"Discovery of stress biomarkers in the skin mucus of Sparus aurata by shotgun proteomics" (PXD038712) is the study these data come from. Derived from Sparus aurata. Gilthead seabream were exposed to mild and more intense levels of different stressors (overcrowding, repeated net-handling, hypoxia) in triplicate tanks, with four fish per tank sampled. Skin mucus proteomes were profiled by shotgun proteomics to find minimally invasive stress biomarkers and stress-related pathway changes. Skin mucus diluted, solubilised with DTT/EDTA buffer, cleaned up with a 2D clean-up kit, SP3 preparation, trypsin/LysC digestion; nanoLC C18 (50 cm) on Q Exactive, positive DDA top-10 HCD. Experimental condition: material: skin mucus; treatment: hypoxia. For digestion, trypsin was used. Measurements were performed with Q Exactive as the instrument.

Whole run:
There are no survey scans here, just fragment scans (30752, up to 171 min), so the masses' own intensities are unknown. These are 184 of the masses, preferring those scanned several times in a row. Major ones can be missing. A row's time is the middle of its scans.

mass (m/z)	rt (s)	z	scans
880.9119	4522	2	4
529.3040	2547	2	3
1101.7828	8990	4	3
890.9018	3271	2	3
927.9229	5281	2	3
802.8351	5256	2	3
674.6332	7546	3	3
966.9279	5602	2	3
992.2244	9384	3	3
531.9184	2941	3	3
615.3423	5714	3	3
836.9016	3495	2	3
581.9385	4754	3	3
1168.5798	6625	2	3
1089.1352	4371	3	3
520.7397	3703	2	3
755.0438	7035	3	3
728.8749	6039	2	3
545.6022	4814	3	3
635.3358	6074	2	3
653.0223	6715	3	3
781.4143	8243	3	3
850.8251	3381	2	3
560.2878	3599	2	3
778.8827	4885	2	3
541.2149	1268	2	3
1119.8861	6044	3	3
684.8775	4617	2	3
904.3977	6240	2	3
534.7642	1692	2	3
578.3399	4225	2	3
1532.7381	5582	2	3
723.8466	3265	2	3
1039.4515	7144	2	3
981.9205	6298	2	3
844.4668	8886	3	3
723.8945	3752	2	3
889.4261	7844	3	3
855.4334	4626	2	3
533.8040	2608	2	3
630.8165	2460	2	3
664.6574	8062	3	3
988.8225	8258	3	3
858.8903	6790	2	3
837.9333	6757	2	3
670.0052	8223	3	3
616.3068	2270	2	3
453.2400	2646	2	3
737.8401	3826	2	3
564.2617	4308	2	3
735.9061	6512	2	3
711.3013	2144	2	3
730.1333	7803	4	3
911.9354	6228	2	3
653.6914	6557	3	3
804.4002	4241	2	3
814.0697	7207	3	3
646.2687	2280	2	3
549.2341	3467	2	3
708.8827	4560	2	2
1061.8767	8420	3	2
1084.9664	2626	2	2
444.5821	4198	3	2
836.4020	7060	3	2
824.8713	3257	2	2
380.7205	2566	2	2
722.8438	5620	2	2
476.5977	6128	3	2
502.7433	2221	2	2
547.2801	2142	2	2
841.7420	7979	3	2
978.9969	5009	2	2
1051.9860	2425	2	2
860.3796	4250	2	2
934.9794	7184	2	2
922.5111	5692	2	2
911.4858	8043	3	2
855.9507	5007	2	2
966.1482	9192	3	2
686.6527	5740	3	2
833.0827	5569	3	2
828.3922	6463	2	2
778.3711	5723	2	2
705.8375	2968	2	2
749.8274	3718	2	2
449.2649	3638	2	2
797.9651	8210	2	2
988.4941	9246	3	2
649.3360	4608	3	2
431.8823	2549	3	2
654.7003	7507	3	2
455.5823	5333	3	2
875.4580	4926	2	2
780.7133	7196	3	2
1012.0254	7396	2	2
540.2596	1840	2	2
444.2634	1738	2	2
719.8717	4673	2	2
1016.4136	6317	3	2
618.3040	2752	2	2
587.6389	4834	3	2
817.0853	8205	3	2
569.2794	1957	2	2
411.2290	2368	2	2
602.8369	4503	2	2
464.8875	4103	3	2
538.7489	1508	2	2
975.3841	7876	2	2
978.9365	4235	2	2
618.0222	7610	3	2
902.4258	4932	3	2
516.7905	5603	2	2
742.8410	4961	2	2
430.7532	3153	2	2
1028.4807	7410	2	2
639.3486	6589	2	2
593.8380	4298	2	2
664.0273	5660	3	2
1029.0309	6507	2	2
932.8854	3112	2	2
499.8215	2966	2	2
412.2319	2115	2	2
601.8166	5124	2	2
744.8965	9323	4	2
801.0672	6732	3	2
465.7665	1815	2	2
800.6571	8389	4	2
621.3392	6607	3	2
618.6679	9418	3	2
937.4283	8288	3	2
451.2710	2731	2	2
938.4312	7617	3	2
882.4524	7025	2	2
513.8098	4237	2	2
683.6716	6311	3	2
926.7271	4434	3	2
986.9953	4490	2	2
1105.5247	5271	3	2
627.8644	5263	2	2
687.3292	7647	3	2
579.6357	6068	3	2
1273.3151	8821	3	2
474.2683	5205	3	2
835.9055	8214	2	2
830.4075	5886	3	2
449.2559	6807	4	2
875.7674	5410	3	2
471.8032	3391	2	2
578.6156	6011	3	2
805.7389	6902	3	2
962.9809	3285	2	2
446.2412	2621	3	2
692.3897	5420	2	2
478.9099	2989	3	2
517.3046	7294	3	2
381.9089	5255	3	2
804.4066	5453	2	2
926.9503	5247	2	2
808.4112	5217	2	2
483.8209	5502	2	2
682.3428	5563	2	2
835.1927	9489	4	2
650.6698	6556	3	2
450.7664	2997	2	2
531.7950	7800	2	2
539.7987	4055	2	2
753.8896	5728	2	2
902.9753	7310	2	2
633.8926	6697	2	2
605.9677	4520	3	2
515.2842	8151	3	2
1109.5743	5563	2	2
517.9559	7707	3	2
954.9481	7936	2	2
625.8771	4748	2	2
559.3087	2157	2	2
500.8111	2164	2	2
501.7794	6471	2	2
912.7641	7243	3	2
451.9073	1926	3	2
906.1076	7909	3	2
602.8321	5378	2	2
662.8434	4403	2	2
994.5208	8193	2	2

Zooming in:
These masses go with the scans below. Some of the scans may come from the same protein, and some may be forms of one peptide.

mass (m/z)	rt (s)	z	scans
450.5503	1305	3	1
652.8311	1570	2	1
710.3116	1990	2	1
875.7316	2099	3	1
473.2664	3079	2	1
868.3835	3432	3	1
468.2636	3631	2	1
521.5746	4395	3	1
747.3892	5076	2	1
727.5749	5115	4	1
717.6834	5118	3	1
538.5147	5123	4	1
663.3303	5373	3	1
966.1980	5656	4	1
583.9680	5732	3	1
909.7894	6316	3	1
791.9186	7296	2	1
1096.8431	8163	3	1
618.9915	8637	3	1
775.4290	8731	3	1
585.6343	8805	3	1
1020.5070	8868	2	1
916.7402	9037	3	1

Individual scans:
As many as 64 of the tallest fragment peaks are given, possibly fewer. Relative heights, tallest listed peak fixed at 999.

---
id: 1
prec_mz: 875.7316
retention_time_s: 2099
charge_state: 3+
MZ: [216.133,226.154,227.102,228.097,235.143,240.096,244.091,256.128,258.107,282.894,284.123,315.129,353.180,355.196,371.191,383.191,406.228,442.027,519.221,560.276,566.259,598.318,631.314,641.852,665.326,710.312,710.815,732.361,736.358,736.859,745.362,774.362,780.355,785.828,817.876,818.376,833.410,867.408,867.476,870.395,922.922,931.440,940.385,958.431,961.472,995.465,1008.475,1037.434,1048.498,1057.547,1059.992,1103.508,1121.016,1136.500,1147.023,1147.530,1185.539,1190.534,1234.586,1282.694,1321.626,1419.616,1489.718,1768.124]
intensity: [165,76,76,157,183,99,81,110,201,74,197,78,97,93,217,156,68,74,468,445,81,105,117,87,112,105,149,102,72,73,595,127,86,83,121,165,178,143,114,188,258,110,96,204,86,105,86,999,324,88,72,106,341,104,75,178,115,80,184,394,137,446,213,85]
Suggested sequence: ASSSSSEQQVSKPGEVPC[+57.0215]DVC[+57.0215]TGTK, confident, 99%
From: a variant or close relative of E3 ubiquitin-protein ligase TRIM39-like (LOC115586077, A0A671UEK1)
Annotation:
1037.434 → y9
519.221 → y9(2+)
1419.616 → y13
922.922 → y17-17(2+)
284.123 → internal PGE
1147.530 → y21(2+) iso1
818.376 → y15(2+) iso1
228.097 → b3-18
383.191 → internal PGEV
710.815 → y13(2+) iso1
867.408 → y16(2+)
774.362 → y14(2+)
817.876 → y15(2+)
665.326 → y6
931.440 → y17(2+)
1103.508 → y20(2+)
710.312 → y13(2+)
995.465 → y18(2+)
1136.500 → y10
940.385 → y8
780.355 → y7
566.259 → y5
1190.534 → y22(2+)
315.129 → b4-18
1147.023 → y21(2+)
1059.992 → y19(2+)
406.228 → y4

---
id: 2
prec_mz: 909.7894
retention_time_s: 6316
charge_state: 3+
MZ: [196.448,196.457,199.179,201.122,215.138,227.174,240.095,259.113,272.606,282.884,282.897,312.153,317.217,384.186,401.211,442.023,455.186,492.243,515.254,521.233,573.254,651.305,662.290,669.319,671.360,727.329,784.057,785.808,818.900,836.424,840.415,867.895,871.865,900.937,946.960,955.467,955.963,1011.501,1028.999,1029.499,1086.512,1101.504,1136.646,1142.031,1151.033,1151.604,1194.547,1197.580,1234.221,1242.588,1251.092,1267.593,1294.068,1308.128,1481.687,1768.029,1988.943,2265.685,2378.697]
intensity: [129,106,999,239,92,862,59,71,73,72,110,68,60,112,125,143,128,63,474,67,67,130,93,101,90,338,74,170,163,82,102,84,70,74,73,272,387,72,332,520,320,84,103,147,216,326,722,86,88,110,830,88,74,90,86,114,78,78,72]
Suggested sequence: LILSEDFSSVRPGETQQLPDNPER, confident, 99%
From: a variant or close relative of Tripartite motif containing 35-12 (A0A671XAA2)
Annotation:
199.179 → a2
227.174 → b2
1251.092 → y22(2+)
1194.547 → y21(2+)
1029.499 → y18(2+) iso1
515.254 → y4
955.963 → y17(2+) iso1
727.329 → y6
1028.999 → y18(2+)
1086.512 → y19(2+)
955.467 → y17(2+)
201.122 → internal LS
1151.033 → y20(2+)
818.900 → y14(2+)
1142.031 → y20-18(2+)
401.211 → y3
384.186 → y3-17
1242.588 → y22-17(2+)
840.415 → y7
671.360 → b6
1197.580 → y10
946.960 → y17-17(2+)

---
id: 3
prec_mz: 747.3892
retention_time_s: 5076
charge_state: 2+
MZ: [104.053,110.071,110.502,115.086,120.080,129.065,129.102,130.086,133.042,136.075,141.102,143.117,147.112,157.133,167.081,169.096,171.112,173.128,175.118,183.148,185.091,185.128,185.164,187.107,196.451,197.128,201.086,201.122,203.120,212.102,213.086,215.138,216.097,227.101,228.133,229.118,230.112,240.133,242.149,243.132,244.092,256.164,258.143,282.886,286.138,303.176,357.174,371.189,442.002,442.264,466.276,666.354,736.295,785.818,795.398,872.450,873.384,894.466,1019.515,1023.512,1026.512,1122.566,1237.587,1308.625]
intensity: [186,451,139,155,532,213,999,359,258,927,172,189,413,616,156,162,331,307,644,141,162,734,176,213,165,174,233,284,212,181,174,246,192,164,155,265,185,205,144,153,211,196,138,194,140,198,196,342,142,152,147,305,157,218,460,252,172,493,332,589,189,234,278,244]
Suggested sequence: ALADVEVEYTVQR selected as M+1, confident, 99%
From: Thimet oligopeptidase (THOP1, A0A671VJU2)
Annotation:
136.075 → imm. Y
185.128 → b2
175.118 → y1
157.133 → a2
1023.512 → y8
894.466 → y7
795.398 → y6
371.189 → b4
666.354 → y5
1237.587 → y10
1308.625 → y11
1122.566 → y9
303.176 → y2
256.164 → b3
286.138 → internal ADV

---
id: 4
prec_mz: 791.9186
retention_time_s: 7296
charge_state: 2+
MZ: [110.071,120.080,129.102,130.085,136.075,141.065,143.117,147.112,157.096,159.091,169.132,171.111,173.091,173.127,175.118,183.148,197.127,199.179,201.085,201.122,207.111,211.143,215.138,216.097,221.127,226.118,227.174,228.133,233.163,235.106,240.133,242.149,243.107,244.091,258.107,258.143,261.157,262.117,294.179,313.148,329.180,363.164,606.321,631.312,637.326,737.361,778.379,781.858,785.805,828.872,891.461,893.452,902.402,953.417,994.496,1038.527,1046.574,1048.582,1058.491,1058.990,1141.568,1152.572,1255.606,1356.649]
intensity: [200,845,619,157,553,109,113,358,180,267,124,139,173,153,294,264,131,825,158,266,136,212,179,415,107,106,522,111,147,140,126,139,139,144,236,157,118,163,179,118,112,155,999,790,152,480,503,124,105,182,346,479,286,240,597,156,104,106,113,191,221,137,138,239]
Suggested sequence: ILTNFTGVMPSQFK, confident, 99%
From: CCR4-NOT transcription complex subunit 1 (CNOT1, A0A671VCP4)
Annotation:
606.321 → y5
120.080 → imm. F
199.179 → a2
129.102 → y1-18
994.496 → y9
227.174 → b2
737.361 → y6
893.452 → y8
147.112 → y1
1356.649 → y12
1141.568 → y10
294.179 → y2
258.143 → internal TGV
130.085 → y1-17
363.164 → internal TNF
1255.606 → y11
240.133 → internal TGV-18
313.148 → internal PSQ
329.180 → internal LTN

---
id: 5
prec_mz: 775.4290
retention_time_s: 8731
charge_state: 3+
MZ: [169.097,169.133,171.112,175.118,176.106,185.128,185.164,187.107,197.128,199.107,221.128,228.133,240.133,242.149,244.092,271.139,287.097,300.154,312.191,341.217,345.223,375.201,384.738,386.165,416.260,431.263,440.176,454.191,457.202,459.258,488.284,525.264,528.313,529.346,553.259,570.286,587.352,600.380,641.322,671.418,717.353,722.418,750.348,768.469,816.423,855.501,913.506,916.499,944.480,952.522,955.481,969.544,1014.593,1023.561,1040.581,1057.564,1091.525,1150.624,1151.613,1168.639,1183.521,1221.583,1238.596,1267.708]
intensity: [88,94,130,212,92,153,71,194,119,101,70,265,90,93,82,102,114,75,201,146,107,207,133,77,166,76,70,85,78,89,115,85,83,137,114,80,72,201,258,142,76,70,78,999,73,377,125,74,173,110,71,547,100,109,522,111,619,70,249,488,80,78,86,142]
Suggested sequence: AIDNGVFVQLVQANSPAALAGLR, confident, 99%
From: Syndecan binding protein (syntenin) 2 (sdcbp2, A0A671WV36)
Annotation:
768.469 → y8
969.544 → y10
1040.581 → y11
1168.639 → y12
855.501 → y9
228.133 → internal VQ
1151.613 → y12-17
175.118 → y1
375.201 → internal FVQ
600.380 → y6
944.480 → b9
416.260 → y4
185.128 → b2
341.217 → internal VQL
671.418 → y7
1267.708 → y13
529.346 → y5
384.738 → y8(2+)
171.112 → internal GL
488.284 → internal FVQL
287.097 → internal DNG
553.259 → b6-17
1057.564 → b10
952.522 → y10-17
1023.561 → y11-17
345.223 → y3
271.139 → internal NGV
242.149 → internal QL
240.133 → internal PAA
169.097 → internal PA
454.191 → b5-17
570.286 → b6
386.165 → internal DNGV
717.353 → b7
300.154 → b3
816.423 → b8
1150.624 → y12-18

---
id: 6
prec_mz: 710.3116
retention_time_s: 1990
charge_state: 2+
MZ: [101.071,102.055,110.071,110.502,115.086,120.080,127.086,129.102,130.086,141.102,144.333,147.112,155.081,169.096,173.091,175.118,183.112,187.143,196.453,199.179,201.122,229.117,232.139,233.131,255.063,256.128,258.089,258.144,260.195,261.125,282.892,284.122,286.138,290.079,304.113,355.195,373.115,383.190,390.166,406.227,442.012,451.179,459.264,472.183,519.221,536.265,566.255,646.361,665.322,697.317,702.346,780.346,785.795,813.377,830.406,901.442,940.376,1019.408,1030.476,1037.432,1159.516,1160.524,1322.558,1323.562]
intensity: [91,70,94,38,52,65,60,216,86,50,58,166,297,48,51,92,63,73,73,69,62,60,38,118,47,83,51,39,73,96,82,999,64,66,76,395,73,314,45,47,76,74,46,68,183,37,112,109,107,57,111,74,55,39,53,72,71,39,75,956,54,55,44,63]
Against scan 1, the neutral mass is about 1205.56 Da lighter. Recurring here: that scan's y4, y5, y6, y7, y8, y9 and y9(2+).
Suggested sequence: PGEVPC[+57.0215]DVC[+57.0215]TGTK, confident, 99%
From: a variant or close relative of E3 ubiquitin-protein ligase TRIM39-like (LOC115586077, A0A671UEK1)
Annotation:
284.122 → b3
1037.432 → y9
355.195 → a4
383.190 → b4
155.081 → b2
129.102 → y1-18
519.221 → y9(2+)
147.112 → y1
566.255 → y5
665.322 → y6
130.086 → y1-17
256.128 → a3
780.346 → y7
373.115 → internal PC[+57.0215]D
940.376 → y8
102.055 → imm. E
472.183 → internal VPC[+57.0215]D
286.138 → internal GEV
1323.562 → y12 iso1
201.122 → internal EV-28
229.117 → internal EV
127.086 → a2
258.089 → internal PC[+57.0215]
406.227 → y4
1322.558 → y12

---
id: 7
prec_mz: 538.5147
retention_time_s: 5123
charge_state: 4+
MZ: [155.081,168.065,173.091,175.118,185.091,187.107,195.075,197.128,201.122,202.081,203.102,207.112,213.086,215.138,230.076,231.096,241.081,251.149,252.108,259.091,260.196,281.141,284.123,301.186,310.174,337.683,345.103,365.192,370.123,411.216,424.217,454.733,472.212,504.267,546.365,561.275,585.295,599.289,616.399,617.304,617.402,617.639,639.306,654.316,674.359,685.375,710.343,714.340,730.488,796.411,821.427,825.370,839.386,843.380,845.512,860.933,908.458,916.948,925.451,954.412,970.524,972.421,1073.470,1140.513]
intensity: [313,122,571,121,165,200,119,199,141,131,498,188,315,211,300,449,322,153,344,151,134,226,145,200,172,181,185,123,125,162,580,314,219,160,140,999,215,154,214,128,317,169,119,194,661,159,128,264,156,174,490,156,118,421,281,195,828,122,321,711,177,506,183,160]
Suggested sequence: ATEEELRAEDVSFLHNYK, confident, 99%
From: Tripartite motif containing 35-12 (A0A671XAA2)
Annotation:
561.275 → y4
908.458 → y7
674.359 → y5
424.217 → y3
173.091 → b2
203.102 → internal TE-28
821.427 → y6
231.096 → internal TE
252.108 → internal HN
241.081 → internal EE-18
925.451 → y15(2+)
213.086 → internal TE-18
454.733 → y7(2+)
155.081 → b2-18
281.141 → y4(2+)
472.212 → internal RAED
187.107 → internal VS
860.933 → y14(2+)
337.683 → y5(2+)
796.411 → y13(2+)
310.174 → y2
617.639 → y15(3+) iso1
411.216 → y6(2+)
504.267 → y8(2+)
251.149 → internal LH
259.091 → internal EE
284.123 → b3-18
617.304 → y15(3+)
365.192 → internal LHN
916.948 → y15-17(2+)

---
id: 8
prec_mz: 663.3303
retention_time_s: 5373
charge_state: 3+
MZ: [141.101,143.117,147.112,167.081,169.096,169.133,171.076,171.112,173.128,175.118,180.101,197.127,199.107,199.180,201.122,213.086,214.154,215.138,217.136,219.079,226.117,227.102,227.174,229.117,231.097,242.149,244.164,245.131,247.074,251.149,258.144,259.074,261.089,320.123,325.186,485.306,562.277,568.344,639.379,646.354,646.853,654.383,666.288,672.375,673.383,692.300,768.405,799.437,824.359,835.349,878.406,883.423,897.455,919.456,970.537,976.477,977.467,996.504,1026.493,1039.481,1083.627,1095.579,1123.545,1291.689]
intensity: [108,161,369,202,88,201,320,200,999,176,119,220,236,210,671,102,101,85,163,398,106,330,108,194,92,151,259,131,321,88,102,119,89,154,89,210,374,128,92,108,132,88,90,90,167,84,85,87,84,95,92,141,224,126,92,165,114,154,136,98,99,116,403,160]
Suggested sequence: DMVSYTPVVLDTNTAHPK, fairly confident, 90%
From: a variant or close relative of Tripartite motif containing 35-12 (A0A671XAA2)
Annotation:
219.079 → a2
147.112 → y1
247.074 → b2
244.164 → y2
1291.689 → y12
996.504 → y9
883.423 → y8
646.853 → y12(2+) iso1
1095.579 → y10
646.354 → y12(2+)
768.405 → y7

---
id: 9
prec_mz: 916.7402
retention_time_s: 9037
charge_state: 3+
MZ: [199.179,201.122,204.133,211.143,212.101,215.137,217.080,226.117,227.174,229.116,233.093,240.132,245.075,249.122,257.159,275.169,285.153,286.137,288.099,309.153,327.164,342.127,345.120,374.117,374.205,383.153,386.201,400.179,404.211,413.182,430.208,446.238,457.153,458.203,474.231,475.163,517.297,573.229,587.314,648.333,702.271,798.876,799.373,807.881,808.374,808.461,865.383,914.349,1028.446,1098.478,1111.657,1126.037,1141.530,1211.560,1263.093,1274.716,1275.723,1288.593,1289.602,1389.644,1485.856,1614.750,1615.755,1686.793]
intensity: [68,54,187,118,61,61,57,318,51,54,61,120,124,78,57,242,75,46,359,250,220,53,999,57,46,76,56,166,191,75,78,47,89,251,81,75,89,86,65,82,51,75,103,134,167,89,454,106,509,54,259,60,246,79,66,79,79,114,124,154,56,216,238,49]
Suggested sequence: [+42.0106]-MNGLDEETMAPQTFLYGC[+57.0215]MLEAGK, confident, 99%
From: Nucleophosmin 1a (npm1a, A0A671TUQ4)
Annotation:
345.120 → b3
1028.446 → y9
865.383 → y8
288.099 → b2
226.117 → internal PQ
458.203 → b4
309.153 → internal PQT-18
1141.530 → y10
275.169 → y3
1615.755 → y14 iso1
327.164 → internal PQT
1614.750 → y14
404.211 → y4
204.133 → y2
400.179 → internal NGLD
1389.644 → y12
807.881 → y14(2+)
1289.602 → y11 iso1
245.075 → internal DE
1288.593 → y11
914.349 → b8-18
799.373 → y14-17(2+)
517.297 → y5
573.229 → b5
648.333 → y6
474.231 → internal PQTF
249.122 → internal TF
430.208 → a4
475.163 → internal DEET
285.153 → internal NGL
798.876 → y14-18(2+)
587.314 → internal PQTFL
233.093 → internal TM
374.117 → internal DEE
257.159 → y3-18
217.080 → internal DE-28
386.201 → y4-18
229.116 → internal LD
201.122 → internal LD-28
702.271 → b6
286.137 → internal GLD

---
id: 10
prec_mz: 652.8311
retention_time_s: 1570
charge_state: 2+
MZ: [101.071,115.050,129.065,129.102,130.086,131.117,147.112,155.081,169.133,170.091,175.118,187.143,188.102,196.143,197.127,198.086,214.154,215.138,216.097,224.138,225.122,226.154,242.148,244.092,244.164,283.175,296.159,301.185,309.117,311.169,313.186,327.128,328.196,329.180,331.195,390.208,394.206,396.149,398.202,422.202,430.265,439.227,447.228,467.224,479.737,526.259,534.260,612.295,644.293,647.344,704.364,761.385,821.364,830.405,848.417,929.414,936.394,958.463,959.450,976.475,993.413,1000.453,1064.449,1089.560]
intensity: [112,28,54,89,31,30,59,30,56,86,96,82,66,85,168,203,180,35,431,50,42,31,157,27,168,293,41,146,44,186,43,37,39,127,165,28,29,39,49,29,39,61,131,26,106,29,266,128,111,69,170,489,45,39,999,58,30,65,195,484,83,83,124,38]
Suggested sequence: GGTLQSGGLSGSQR, confident, 99%
From: Desmoglein-2-like (LOC115592030, A0A671UTH7)
Annotation:
848.417 → y9
761.385 → y8
976.475 → y10
216.097 → b3
534.260 → y5
198.086 → b3-18
959.450 → y10-17
311.169 → b4-18
214.154 → internal LQ-28
704.364 → y7
197.127 → internal TL-18
242.148 → internal LQ
301.185 → a4
447.228 → y4
329.180 → b4
101.071 → imm. Q
479.737 → y10-18(2+)
175.118 → y1
187.143 → internal TL-28
647.344 → y6
188.102 → a3
958.463 → y10-18
439.227 → b5-18
830.405 → y9-18
1089.560 → y11
215.138 → internal TL
526.259 → b6-18
115.050 → b2
390.208 → y3

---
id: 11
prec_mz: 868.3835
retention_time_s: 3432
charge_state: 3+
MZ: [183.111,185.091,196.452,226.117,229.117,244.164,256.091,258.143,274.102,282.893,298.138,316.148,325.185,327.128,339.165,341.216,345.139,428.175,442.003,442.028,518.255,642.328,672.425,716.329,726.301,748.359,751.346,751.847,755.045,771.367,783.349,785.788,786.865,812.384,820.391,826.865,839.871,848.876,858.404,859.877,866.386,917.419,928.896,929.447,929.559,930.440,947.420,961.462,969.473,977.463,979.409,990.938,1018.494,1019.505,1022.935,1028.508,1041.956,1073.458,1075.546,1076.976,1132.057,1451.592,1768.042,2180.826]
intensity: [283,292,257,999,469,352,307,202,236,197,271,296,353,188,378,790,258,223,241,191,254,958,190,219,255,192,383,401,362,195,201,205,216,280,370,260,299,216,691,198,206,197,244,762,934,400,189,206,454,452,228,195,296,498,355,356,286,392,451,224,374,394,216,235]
Suggested sequence: IDSAATSTYEIGNSPDDRGQAC[+57.0215]M[+15.9949]K, fairly confident, 90%
From: Low molecular weight phosphotyrosine protein phosphatase (ACP1, A0A671XJT3)
Annotation:
229.117 → b2
1451.592 → y13
1073.458 → y19(2+)
1022.935 → y18(2+)
316.148 → b3
298.138 → b3-18
726.301 → y13(2+)
928.896 → y16(2+)
979.409 → y17(2+)
866.386 → y7
917.419 → y8-64
990.938 → y18-64(2+)
947.420 → b18(2+)

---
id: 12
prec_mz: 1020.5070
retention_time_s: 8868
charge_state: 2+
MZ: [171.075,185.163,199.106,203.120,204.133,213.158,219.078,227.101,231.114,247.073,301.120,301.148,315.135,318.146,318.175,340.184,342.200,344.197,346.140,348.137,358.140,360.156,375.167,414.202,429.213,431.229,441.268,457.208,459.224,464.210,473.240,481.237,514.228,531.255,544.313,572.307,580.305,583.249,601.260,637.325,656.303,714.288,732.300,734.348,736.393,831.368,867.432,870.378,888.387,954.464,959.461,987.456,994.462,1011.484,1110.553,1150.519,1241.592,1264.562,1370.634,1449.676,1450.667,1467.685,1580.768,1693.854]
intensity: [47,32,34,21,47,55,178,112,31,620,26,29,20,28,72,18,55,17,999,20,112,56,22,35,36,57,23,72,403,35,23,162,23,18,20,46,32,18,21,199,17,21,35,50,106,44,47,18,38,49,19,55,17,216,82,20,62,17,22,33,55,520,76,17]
Suggested sequence: unidentified

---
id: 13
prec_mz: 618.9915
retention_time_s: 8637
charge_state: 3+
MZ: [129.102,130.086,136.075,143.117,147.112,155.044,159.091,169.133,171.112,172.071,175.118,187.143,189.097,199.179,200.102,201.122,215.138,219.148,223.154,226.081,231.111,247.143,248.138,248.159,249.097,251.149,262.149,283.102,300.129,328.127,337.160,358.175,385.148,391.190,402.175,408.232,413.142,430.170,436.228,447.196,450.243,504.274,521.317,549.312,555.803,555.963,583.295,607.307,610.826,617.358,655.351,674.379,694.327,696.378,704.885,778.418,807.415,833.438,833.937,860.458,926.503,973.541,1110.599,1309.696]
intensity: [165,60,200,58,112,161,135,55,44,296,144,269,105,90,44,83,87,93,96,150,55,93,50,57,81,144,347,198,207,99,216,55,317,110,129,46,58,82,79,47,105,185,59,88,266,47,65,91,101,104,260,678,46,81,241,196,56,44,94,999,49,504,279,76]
Suggested sequence: GNQFVAQHLWGLLESR, confident, 99%
From: Isoamyl acetate-hydrolyzing esterase 1 homolog (IAH1, A0A671YQR7)
Annotation:
860.458 → y7
674.379 → y6
973.541 → y8
262.149 → y2
172.071 → b2
1110.599 → y9
555.803 → y9(2+)
655.351 → y11(2+)
704.885 → y12(2+)
337.160 → internal AQH
300.129 → b3
283.102 → b3-17
778.418 → y13(2+)
504.274 → y4
155.044 → b2-17
175.118 → y1
251.149 → internal HL
159.091 → imm. W
391.190 → y3
450.243 → internal AQHL
617.358 → y5
610.826 → y10-18(2+)
223.154 → internal HL-28
833.937 → y14-17(2+)
247.143 → internal FV
219.148 → internal FV-28
430.170 → b4-17
696.378 → y12-17(2+)
436.228 → internal VAQH
1309.696 → y11
143.117 → internal VA-28
447.196 → b4
200.102 → internal AQ
833.438 → y14-18(2+)
171.112 → internal VA

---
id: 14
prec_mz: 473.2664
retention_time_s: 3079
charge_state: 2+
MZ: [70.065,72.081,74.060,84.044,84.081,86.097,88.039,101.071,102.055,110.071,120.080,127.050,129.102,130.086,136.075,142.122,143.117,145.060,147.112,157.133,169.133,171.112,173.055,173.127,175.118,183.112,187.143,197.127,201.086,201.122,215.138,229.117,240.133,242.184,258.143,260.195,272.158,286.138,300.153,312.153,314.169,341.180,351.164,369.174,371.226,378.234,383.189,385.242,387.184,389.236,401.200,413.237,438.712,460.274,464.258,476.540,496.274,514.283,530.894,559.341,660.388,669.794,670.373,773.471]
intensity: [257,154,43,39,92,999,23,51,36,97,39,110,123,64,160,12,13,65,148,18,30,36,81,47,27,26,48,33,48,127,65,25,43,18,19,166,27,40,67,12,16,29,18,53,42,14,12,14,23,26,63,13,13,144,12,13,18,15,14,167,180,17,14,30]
Suggested sequence: GDLTVAEIK, confident, 99%
From: Nucleophosmin 1a (npm1a, A0A671TUQ4)
Annotation:
86.097 → imm. L/I
660.388 → y6
559.341 → y5
260.195 → y2
72.081 → imm. V
147.112 → y1
460.274 → y4
201.122 → internal TV
129.102 → y1-18
84.081 → imm. K-17
173.055 → b2
300.153 → internal VAE
145.060 → a2
215.138 → internal LT
130.086 → y1-17
401.200 → internal TVAE
369.174 → b4-18
187.143 → internal LT-28
201.086 → internal AE
173.127 → internal TV-28
74.060 → imm. T
371.226 → y3-18
286.138 → b3
84.044 → imm. E-18
171.112 → internal VA
102.055 → imm. E
197.127 → internal LT-18
773.471 → y7
272.158 → internal TVA
183.112 → internal TV-18
389.236 → y3
229.117 → internal DL
88.039 → imm. D
387.184 → b4
258.143 → a3
242.184 → y2-18
314.169 → internal AEI
378.234 → y7-18(2+)
385.242 → internal LTVA
143.117 → internal VA-28
413.237 → internal VAEI
464.258 → p-18(2+)

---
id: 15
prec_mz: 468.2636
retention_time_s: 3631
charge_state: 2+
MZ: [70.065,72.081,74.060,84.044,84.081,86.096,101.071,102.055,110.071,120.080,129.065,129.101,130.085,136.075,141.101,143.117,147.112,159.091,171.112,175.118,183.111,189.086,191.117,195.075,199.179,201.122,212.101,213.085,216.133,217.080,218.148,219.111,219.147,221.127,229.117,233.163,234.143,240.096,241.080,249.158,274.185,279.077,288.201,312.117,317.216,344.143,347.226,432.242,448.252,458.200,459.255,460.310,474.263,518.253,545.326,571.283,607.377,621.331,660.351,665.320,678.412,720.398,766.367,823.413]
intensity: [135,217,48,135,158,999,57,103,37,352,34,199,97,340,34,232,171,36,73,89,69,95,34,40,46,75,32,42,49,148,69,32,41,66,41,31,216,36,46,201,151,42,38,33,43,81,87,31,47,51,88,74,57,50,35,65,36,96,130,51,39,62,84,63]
Suggested sequence: QEAFLLSK, confident, 99%
From: Thimet oligopeptidase (THOP1, A0A671VJU2)
Annotation:
86.096 → imm. L/I
120.080 → imm. F
234.143 → y2
129.101 → y1-18
147.112 → y1
84.081 → imm. K-17
84.044 → imm. E-18
102.055 → imm. E
130.085 → y1-17
459.255 → p-18(2+)
347.226 → y3
460.310 → y4
571.283 → b5-18
101.071 → a1
458.200 → b4-18
216.133 → y2-18
241.080 → b2-17
678.412 → y6
607.377 → y5
240.096 → b2-18
312.117 → b3-17
Likely also present: LYDIDVAK/2 at m/z 468.76, with y2 218.148, y3 317.216, y4 432.242, y5 545.326, y6 660.351, y7 823.413

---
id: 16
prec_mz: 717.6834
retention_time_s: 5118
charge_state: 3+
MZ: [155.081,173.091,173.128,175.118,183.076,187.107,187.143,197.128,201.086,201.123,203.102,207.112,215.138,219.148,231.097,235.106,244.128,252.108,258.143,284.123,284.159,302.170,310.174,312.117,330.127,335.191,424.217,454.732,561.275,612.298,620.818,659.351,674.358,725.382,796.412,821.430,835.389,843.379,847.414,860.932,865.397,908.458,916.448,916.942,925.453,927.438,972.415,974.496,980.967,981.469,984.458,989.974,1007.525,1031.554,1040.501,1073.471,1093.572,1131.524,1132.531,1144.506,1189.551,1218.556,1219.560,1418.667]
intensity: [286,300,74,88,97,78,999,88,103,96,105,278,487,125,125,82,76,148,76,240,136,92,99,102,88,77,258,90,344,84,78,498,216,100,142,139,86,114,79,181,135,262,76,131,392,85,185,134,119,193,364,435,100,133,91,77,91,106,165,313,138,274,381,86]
Same neutral mass as scan 7, in a different charge state and at about the same time. The peaks in common include scan 7's y4, y5, y6, y7, y7(2+), y13(2+), y14(2+) and y15(2+).
Suggested sequence: ATEEELRAEDVSFLHNYK, confident, 99%
From: Tripartite motif containing 35-12 (A0A671XAA2)
Annotation:
989.974 → y16(2+)
925.453 → y15(2+)
561.275 → y4
1144.506 → b10
173.091 → b2
155.081 → b2-18
908.458 → y7
424.217 → y3
284.123 → b3-18
674.358 → y5
981.469 → y16-17(2+)
860.932 → y14(2+)
796.412 → y13(2+)
821.430 → y6
916.942 → y15-17(2+)
980.967 → y16-18(2+)
1007.525 → y8
310.174 → y2
1040.501 → y17(2+)
454.732 → y7(2+)
916.448 → y15-18(2+)
Likely also present: TLSFGSDLNYSTK/2 at m/z 716.85, with b2 215.138, b3 302.170, y3 335.191, y5 612.298, y6 725.382, y8 927.438, y9 984.458, y10 1131.524, y11 1218.556

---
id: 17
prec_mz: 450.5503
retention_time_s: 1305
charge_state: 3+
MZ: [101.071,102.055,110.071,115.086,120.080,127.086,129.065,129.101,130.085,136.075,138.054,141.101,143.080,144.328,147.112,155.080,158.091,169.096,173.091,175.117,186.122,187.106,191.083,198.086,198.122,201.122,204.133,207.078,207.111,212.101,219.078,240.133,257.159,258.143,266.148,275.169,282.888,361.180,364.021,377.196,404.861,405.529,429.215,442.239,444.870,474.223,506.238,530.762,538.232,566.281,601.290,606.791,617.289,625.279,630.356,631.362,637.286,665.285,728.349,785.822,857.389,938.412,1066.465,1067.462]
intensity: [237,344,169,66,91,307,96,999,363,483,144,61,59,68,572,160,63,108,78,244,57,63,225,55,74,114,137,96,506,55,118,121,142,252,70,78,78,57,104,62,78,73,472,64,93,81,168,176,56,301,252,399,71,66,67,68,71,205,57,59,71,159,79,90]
Suggested sequence: M[+15.9949]AALREEEEQK, confident, 99%
From: Tripartite motif containing 35-12 (A0A671XAA2)
Annotation:
129.101 → y1-18
147.112 → y1
429.215 → p-64(3+)
130.085 → y1-17
102.055 → imm. E
566.281 → y9(2+)
258.143 → y2-17
101.071 → imm. Q
191.083 → a2
530.762 → y8(2+)
155.080 → b2-64
257.159 → y2-18
219.078 → b2
444.870 → p-17(3+)
474.223 → y7(2+)
275.169 → y2
538.232 → b9(2+)

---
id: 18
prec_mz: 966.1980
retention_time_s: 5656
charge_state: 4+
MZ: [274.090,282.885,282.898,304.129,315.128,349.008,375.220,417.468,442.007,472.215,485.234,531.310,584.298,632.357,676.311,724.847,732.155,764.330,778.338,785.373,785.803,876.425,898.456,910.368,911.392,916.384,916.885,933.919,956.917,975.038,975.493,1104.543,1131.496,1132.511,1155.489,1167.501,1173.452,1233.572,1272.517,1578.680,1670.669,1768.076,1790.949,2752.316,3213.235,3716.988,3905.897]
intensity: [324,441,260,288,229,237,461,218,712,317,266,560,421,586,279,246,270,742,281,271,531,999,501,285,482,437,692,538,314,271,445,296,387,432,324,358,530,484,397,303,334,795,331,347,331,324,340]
Suggested sequence: VQGEAVSNIQENTQTPTVQEESEEEEVDETGVEVK selected as M+1, leaning, 80%; VQGEAVSNIQEN[+0.9840]TQTPTVQEESEEEEVDETGVEVK, doubtful, 5%
From: Nascent polypeptide associated complex subunit alpha (ptges3b, A0A671VWV0)
Annotation, assuming the first:
876.425 → y8
632.357 → y6
531.310 → y5
898.456 → b9
1233.572 → y11
375.220 → y3
975.493 → y9
584.298 → b6
1131.496 → y20(2+)
1578.680 → y14
1104.543 → y10
910.368 → y16-17(2+)
785.373 → b8
485.234 → b5
315.128 → internal QGE

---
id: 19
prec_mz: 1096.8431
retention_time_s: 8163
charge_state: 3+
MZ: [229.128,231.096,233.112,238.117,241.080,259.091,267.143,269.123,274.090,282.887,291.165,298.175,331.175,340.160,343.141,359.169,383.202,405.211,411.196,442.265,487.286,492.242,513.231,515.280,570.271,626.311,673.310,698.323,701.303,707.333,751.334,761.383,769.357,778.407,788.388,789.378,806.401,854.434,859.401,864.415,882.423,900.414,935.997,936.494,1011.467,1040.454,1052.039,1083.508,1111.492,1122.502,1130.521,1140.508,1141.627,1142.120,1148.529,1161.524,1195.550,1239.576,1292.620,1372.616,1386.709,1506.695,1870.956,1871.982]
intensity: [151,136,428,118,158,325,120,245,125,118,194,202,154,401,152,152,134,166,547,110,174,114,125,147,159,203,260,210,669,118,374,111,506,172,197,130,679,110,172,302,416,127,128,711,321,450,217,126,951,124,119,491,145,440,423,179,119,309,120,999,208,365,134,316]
Suggested sequence: LYQSTGGVPGGMPGGFPGGGAAPGGGASSGPTIEEVD, fairly confident, 90%
From: Heat shock protein family A (Hsp70) member 8b (HSPA8, A0A671X7J1)
Annotation:
1372.616 → y15
806.401 → b8
411.196 → internal PGGGAA
233.112 → y2
1148.529 → b12
340.160 → internal PGGGA
1506.695 → b16
269.123 → internal PGGG
788.388 → b8-18
1161.524 → y12
859.401 → y8
778.407 → a8
405.211 → b3
570.271 → internal PTIEE
359.169 → internal PGGF
343.141 → internal PGGM
789.378 → b8-17
1130.521 → b12-18
707.333 → b7
492.242 → b4

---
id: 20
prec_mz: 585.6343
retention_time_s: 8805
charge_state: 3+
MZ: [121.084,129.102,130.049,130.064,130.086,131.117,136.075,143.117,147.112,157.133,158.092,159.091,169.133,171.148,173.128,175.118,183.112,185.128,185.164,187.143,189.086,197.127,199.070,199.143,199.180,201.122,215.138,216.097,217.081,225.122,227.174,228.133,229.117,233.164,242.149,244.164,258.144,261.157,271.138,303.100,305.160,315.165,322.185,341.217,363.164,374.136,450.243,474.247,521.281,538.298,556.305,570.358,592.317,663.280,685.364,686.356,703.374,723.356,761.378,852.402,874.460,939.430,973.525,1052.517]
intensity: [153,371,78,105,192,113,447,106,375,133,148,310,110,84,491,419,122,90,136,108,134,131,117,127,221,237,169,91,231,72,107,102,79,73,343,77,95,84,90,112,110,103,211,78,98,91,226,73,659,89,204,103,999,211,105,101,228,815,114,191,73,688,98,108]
Suggested sequence: LQVNTFISEMAAQFR, confident, 99%
From: E3 ubiquitin-protein ligase TRIM39-like (LOC115586077, A0A671UEK1)
Annotation:
592.317 → y5
723.356 → y6
939.430 → y8
521.281 → y4
173.128 → internal IS-28
175.118 → y1
242.149 → b2
201.122 → internal IS
217.081 → internal SE
703.374 → b6
450.243 → y3
322.185 → y2
556.305 → b5
852.402 → y7
158.092 → y1-17
189.086 → internal SE-28
183.112 → internal IS-18
199.070 → internal SE-18
305.160 → y2-17
1052.517 → y9
685.364 → b6-18
315.165 → internal VNT
228.133 → internal QV
363.164 → internal NTF
216.097 → internal NT
271.138 → internal AAQ
538.298 → b5-18
261.157 → internal FI
341.217 → b3
233.164 → internal FI-28
225.122 → b2-17

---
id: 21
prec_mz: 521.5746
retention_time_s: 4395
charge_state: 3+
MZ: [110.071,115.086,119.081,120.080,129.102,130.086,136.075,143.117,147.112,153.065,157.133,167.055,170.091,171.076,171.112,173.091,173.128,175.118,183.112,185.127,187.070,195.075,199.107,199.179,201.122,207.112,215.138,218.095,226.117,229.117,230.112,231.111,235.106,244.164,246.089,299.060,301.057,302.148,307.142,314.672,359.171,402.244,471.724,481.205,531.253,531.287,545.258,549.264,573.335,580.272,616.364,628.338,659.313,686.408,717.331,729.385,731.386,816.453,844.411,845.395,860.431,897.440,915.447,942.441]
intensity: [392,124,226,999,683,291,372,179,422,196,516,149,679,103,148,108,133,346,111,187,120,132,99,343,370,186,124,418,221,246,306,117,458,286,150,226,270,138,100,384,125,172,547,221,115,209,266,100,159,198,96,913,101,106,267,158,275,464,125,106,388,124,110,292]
Suggested sequence: NMLDFPQHVSSC[+57.0215]K, confident, 99%
From: Thimet oligopeptidase (THOP1, A0A671VJU2)
Annotation:
120.080 → imm. F
129.102 → y1-18
471.724 → y8(2+)
147.112 → y1
218.095 → a2
110.071 → imm. H
942.441 → y8
130.086 → y1-17
717.331 → y6
545.258 → y9(2+)
481.205 → y4
580.272 → y5
246.089 → b2
359.171 → b3
845.395 → y7
659.313 → y11(2+)
307.142 → y2
Likely also present: TQFTAVADTPENLR/3 at m/z 521.60, with y1 175.118, b2 230.112, y3 402.244, y4 531.287, b5 549.264, y5 628.338, y6 729.385, y7 844.411, y8 915.447

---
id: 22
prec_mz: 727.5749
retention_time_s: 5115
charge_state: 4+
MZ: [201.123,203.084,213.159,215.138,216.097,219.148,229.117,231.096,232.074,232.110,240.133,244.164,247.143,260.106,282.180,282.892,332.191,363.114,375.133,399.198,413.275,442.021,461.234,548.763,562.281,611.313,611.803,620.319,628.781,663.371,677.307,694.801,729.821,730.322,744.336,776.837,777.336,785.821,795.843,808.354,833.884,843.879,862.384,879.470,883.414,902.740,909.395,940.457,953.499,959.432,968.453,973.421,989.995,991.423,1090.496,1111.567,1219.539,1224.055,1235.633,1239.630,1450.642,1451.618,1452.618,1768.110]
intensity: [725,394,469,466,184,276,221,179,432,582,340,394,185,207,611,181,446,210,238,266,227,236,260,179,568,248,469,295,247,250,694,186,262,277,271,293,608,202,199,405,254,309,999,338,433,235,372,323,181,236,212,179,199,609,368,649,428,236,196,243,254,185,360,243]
Suggested sequence: MAC[+57.0215]VDASTKDELHMVEVEGQDTEGQK, fairly confident, 90%
From: Nucleophosmin 1a (npm1a, A0A671TUQ4)
Annotation:
862.384 → y8
677.307 → y6
991.423 → y9
562.281 → y5
332.191 → y3
1219.539 → y11
203.084 → b2
909.395 → b16(2+)
1090.496 → y10
730.322 → b13(2+) iso1
729.821 → b13(2+)
461.234 → y4
375.133 → internal C[+57.0215]VD
363.114 → b3
973.421 → y9-18

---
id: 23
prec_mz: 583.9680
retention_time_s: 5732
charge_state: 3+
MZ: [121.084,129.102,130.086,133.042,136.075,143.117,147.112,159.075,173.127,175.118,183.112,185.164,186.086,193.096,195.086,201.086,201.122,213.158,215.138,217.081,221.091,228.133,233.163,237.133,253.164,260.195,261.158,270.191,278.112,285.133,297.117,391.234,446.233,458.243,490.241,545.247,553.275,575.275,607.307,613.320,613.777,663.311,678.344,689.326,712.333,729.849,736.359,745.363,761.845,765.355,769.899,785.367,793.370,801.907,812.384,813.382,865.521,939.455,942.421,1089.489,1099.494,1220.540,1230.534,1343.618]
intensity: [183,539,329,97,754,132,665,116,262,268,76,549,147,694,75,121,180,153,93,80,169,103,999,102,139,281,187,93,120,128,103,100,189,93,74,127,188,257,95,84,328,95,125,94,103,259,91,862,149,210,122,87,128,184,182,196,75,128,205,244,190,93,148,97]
Suggested sequence: FILRPGGSEDASEMLK, confident, 99%
From: Thimet oligopeptidase (THOP1, A0A671VJU2)
Annotation:
233.163 → a2
745.363 → y14(2+)
147.112 → y1
129.102 → y1-18
130.086 → y1-17
260.195 → y2
261.158 → b2
801.907 → y15(2+)
793.370 → y7
678.344 → y6
391.234 → y3
607.307 → y5
1220.540 → y12
736.359 → y14-18(2+)
Likely also present: GYGFVHFETHEAAER/3 at m/z 583.94, with y1 175.118, b2 221.091, b3 278.112, y4 446.233, y5 575.275, y6 712.333, y7 813.382, y8 942.421, y9 1089.489

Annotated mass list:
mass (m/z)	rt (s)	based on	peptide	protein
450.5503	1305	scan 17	M[+15.9949]AALREEEEQK	Tripartite motif containing 35-12 (A0A671XAA2)
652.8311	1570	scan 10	GGTLQSGGLSGSQR	Desmoglein-2-like (A0A671UTH7)
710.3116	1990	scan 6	PGEVPC[+57.0215]DVC[+57.0215]TGTK	a variant or close relative of E3 ubiquitin-protein ligase TRIM39-like (A0A671UEK1)
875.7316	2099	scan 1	ASSSSSEQQVSKPGEVPC[+57.0215]DVC[+57.0215]TGTK	a variant or close relative of E3 ubiquitin-protein ligase TRIM39-like (A0A671UEK1)
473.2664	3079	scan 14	GDLTVAEIK	npm1a
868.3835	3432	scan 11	IDSAATSTYEIGNSPDDRGQAC[+57.0215]M[+15.9949]K	ACP1
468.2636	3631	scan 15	QEAFLLSK	THOP1
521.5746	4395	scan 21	NMLDFPQHVSSC[+57.0215]K	THOP1
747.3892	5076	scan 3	ALADVEVEYTVQR selected as M+1	THOP1
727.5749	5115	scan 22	MAC[+57.0215]VDASTKDELHMVEVEGQDTEGQK	npm1a
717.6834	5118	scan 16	ATEEELRAEDVSFLHNYK	Tripartite motif containing 35-12 (A0A671XAA2)
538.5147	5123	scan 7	ATEEELRAEDVSFLHNYK	Tripartite motif containing 35-12 (A0A671XAA2)
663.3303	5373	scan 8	DMVSYTPVVLDTNTAHPK	a variant or close relative of Tripartite motif containing 35-12 (A0A671XAA2)
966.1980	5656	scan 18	VQGEAVSNIQENTQTPTVQEESEEEEVDETGVEVK selected as M+1 (uncertain)	ptges3b
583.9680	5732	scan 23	FILRPGGSEDASEMLK	THOP1
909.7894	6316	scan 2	LILSEDFSSVRPGETQQLPDNPER	a variant or close relative of Tripartite motif containing 35-12 (A0A671XAA2)
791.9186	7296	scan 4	ILTNFTGVMPSQFK	CNOT1
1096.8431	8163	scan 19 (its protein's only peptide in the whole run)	LYQSTGGVPGGMPGGFPGGGAAPGGGASSGPTIEEVD	HSPA8 (rests on one peptide)
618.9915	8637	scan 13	GNQFVAQHLWGLLESR	IAH1
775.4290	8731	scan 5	AIDNGVFVQLVQANSPAALAGLR	sdcbp2
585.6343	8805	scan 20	LQVNTFISEMAAQFR	E3 ubiquitin-protein ligase TRIM39-like (A0A671UEK1)
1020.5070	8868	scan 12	unlabelled	-
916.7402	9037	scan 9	[+42.0106]-MNGLDEETMAPQTFLYGC[+57.0215]MLEAGK	npm1a

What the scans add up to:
- Scans 1, 6 and 20: 3 peptides of E3 ubiquitin-protein ligase TRIM39-like (LOC115586077, A0A671UEK1) or of its close relatives.
- Scans 2, 7, 8, 16 and 17: 4 peptides of Tripartite motif containing 35-12 (A0A671XAA2) or of its close relatives.
- Scans 3, 15, 21 and 23: 4 peptides of Thimet oligopeptidase (THOP1, A0A671VJU2). These scans cover residues 98-123, 674-689 and 698-705 of its 719 residues.
- Scans 9, 14 and 22: 3 peptides of Nucleophosmin 1a (npm1a, A0A671TUQ4). These scans cover residues 1-24, 43-68 and 240-248 of its 299 residues.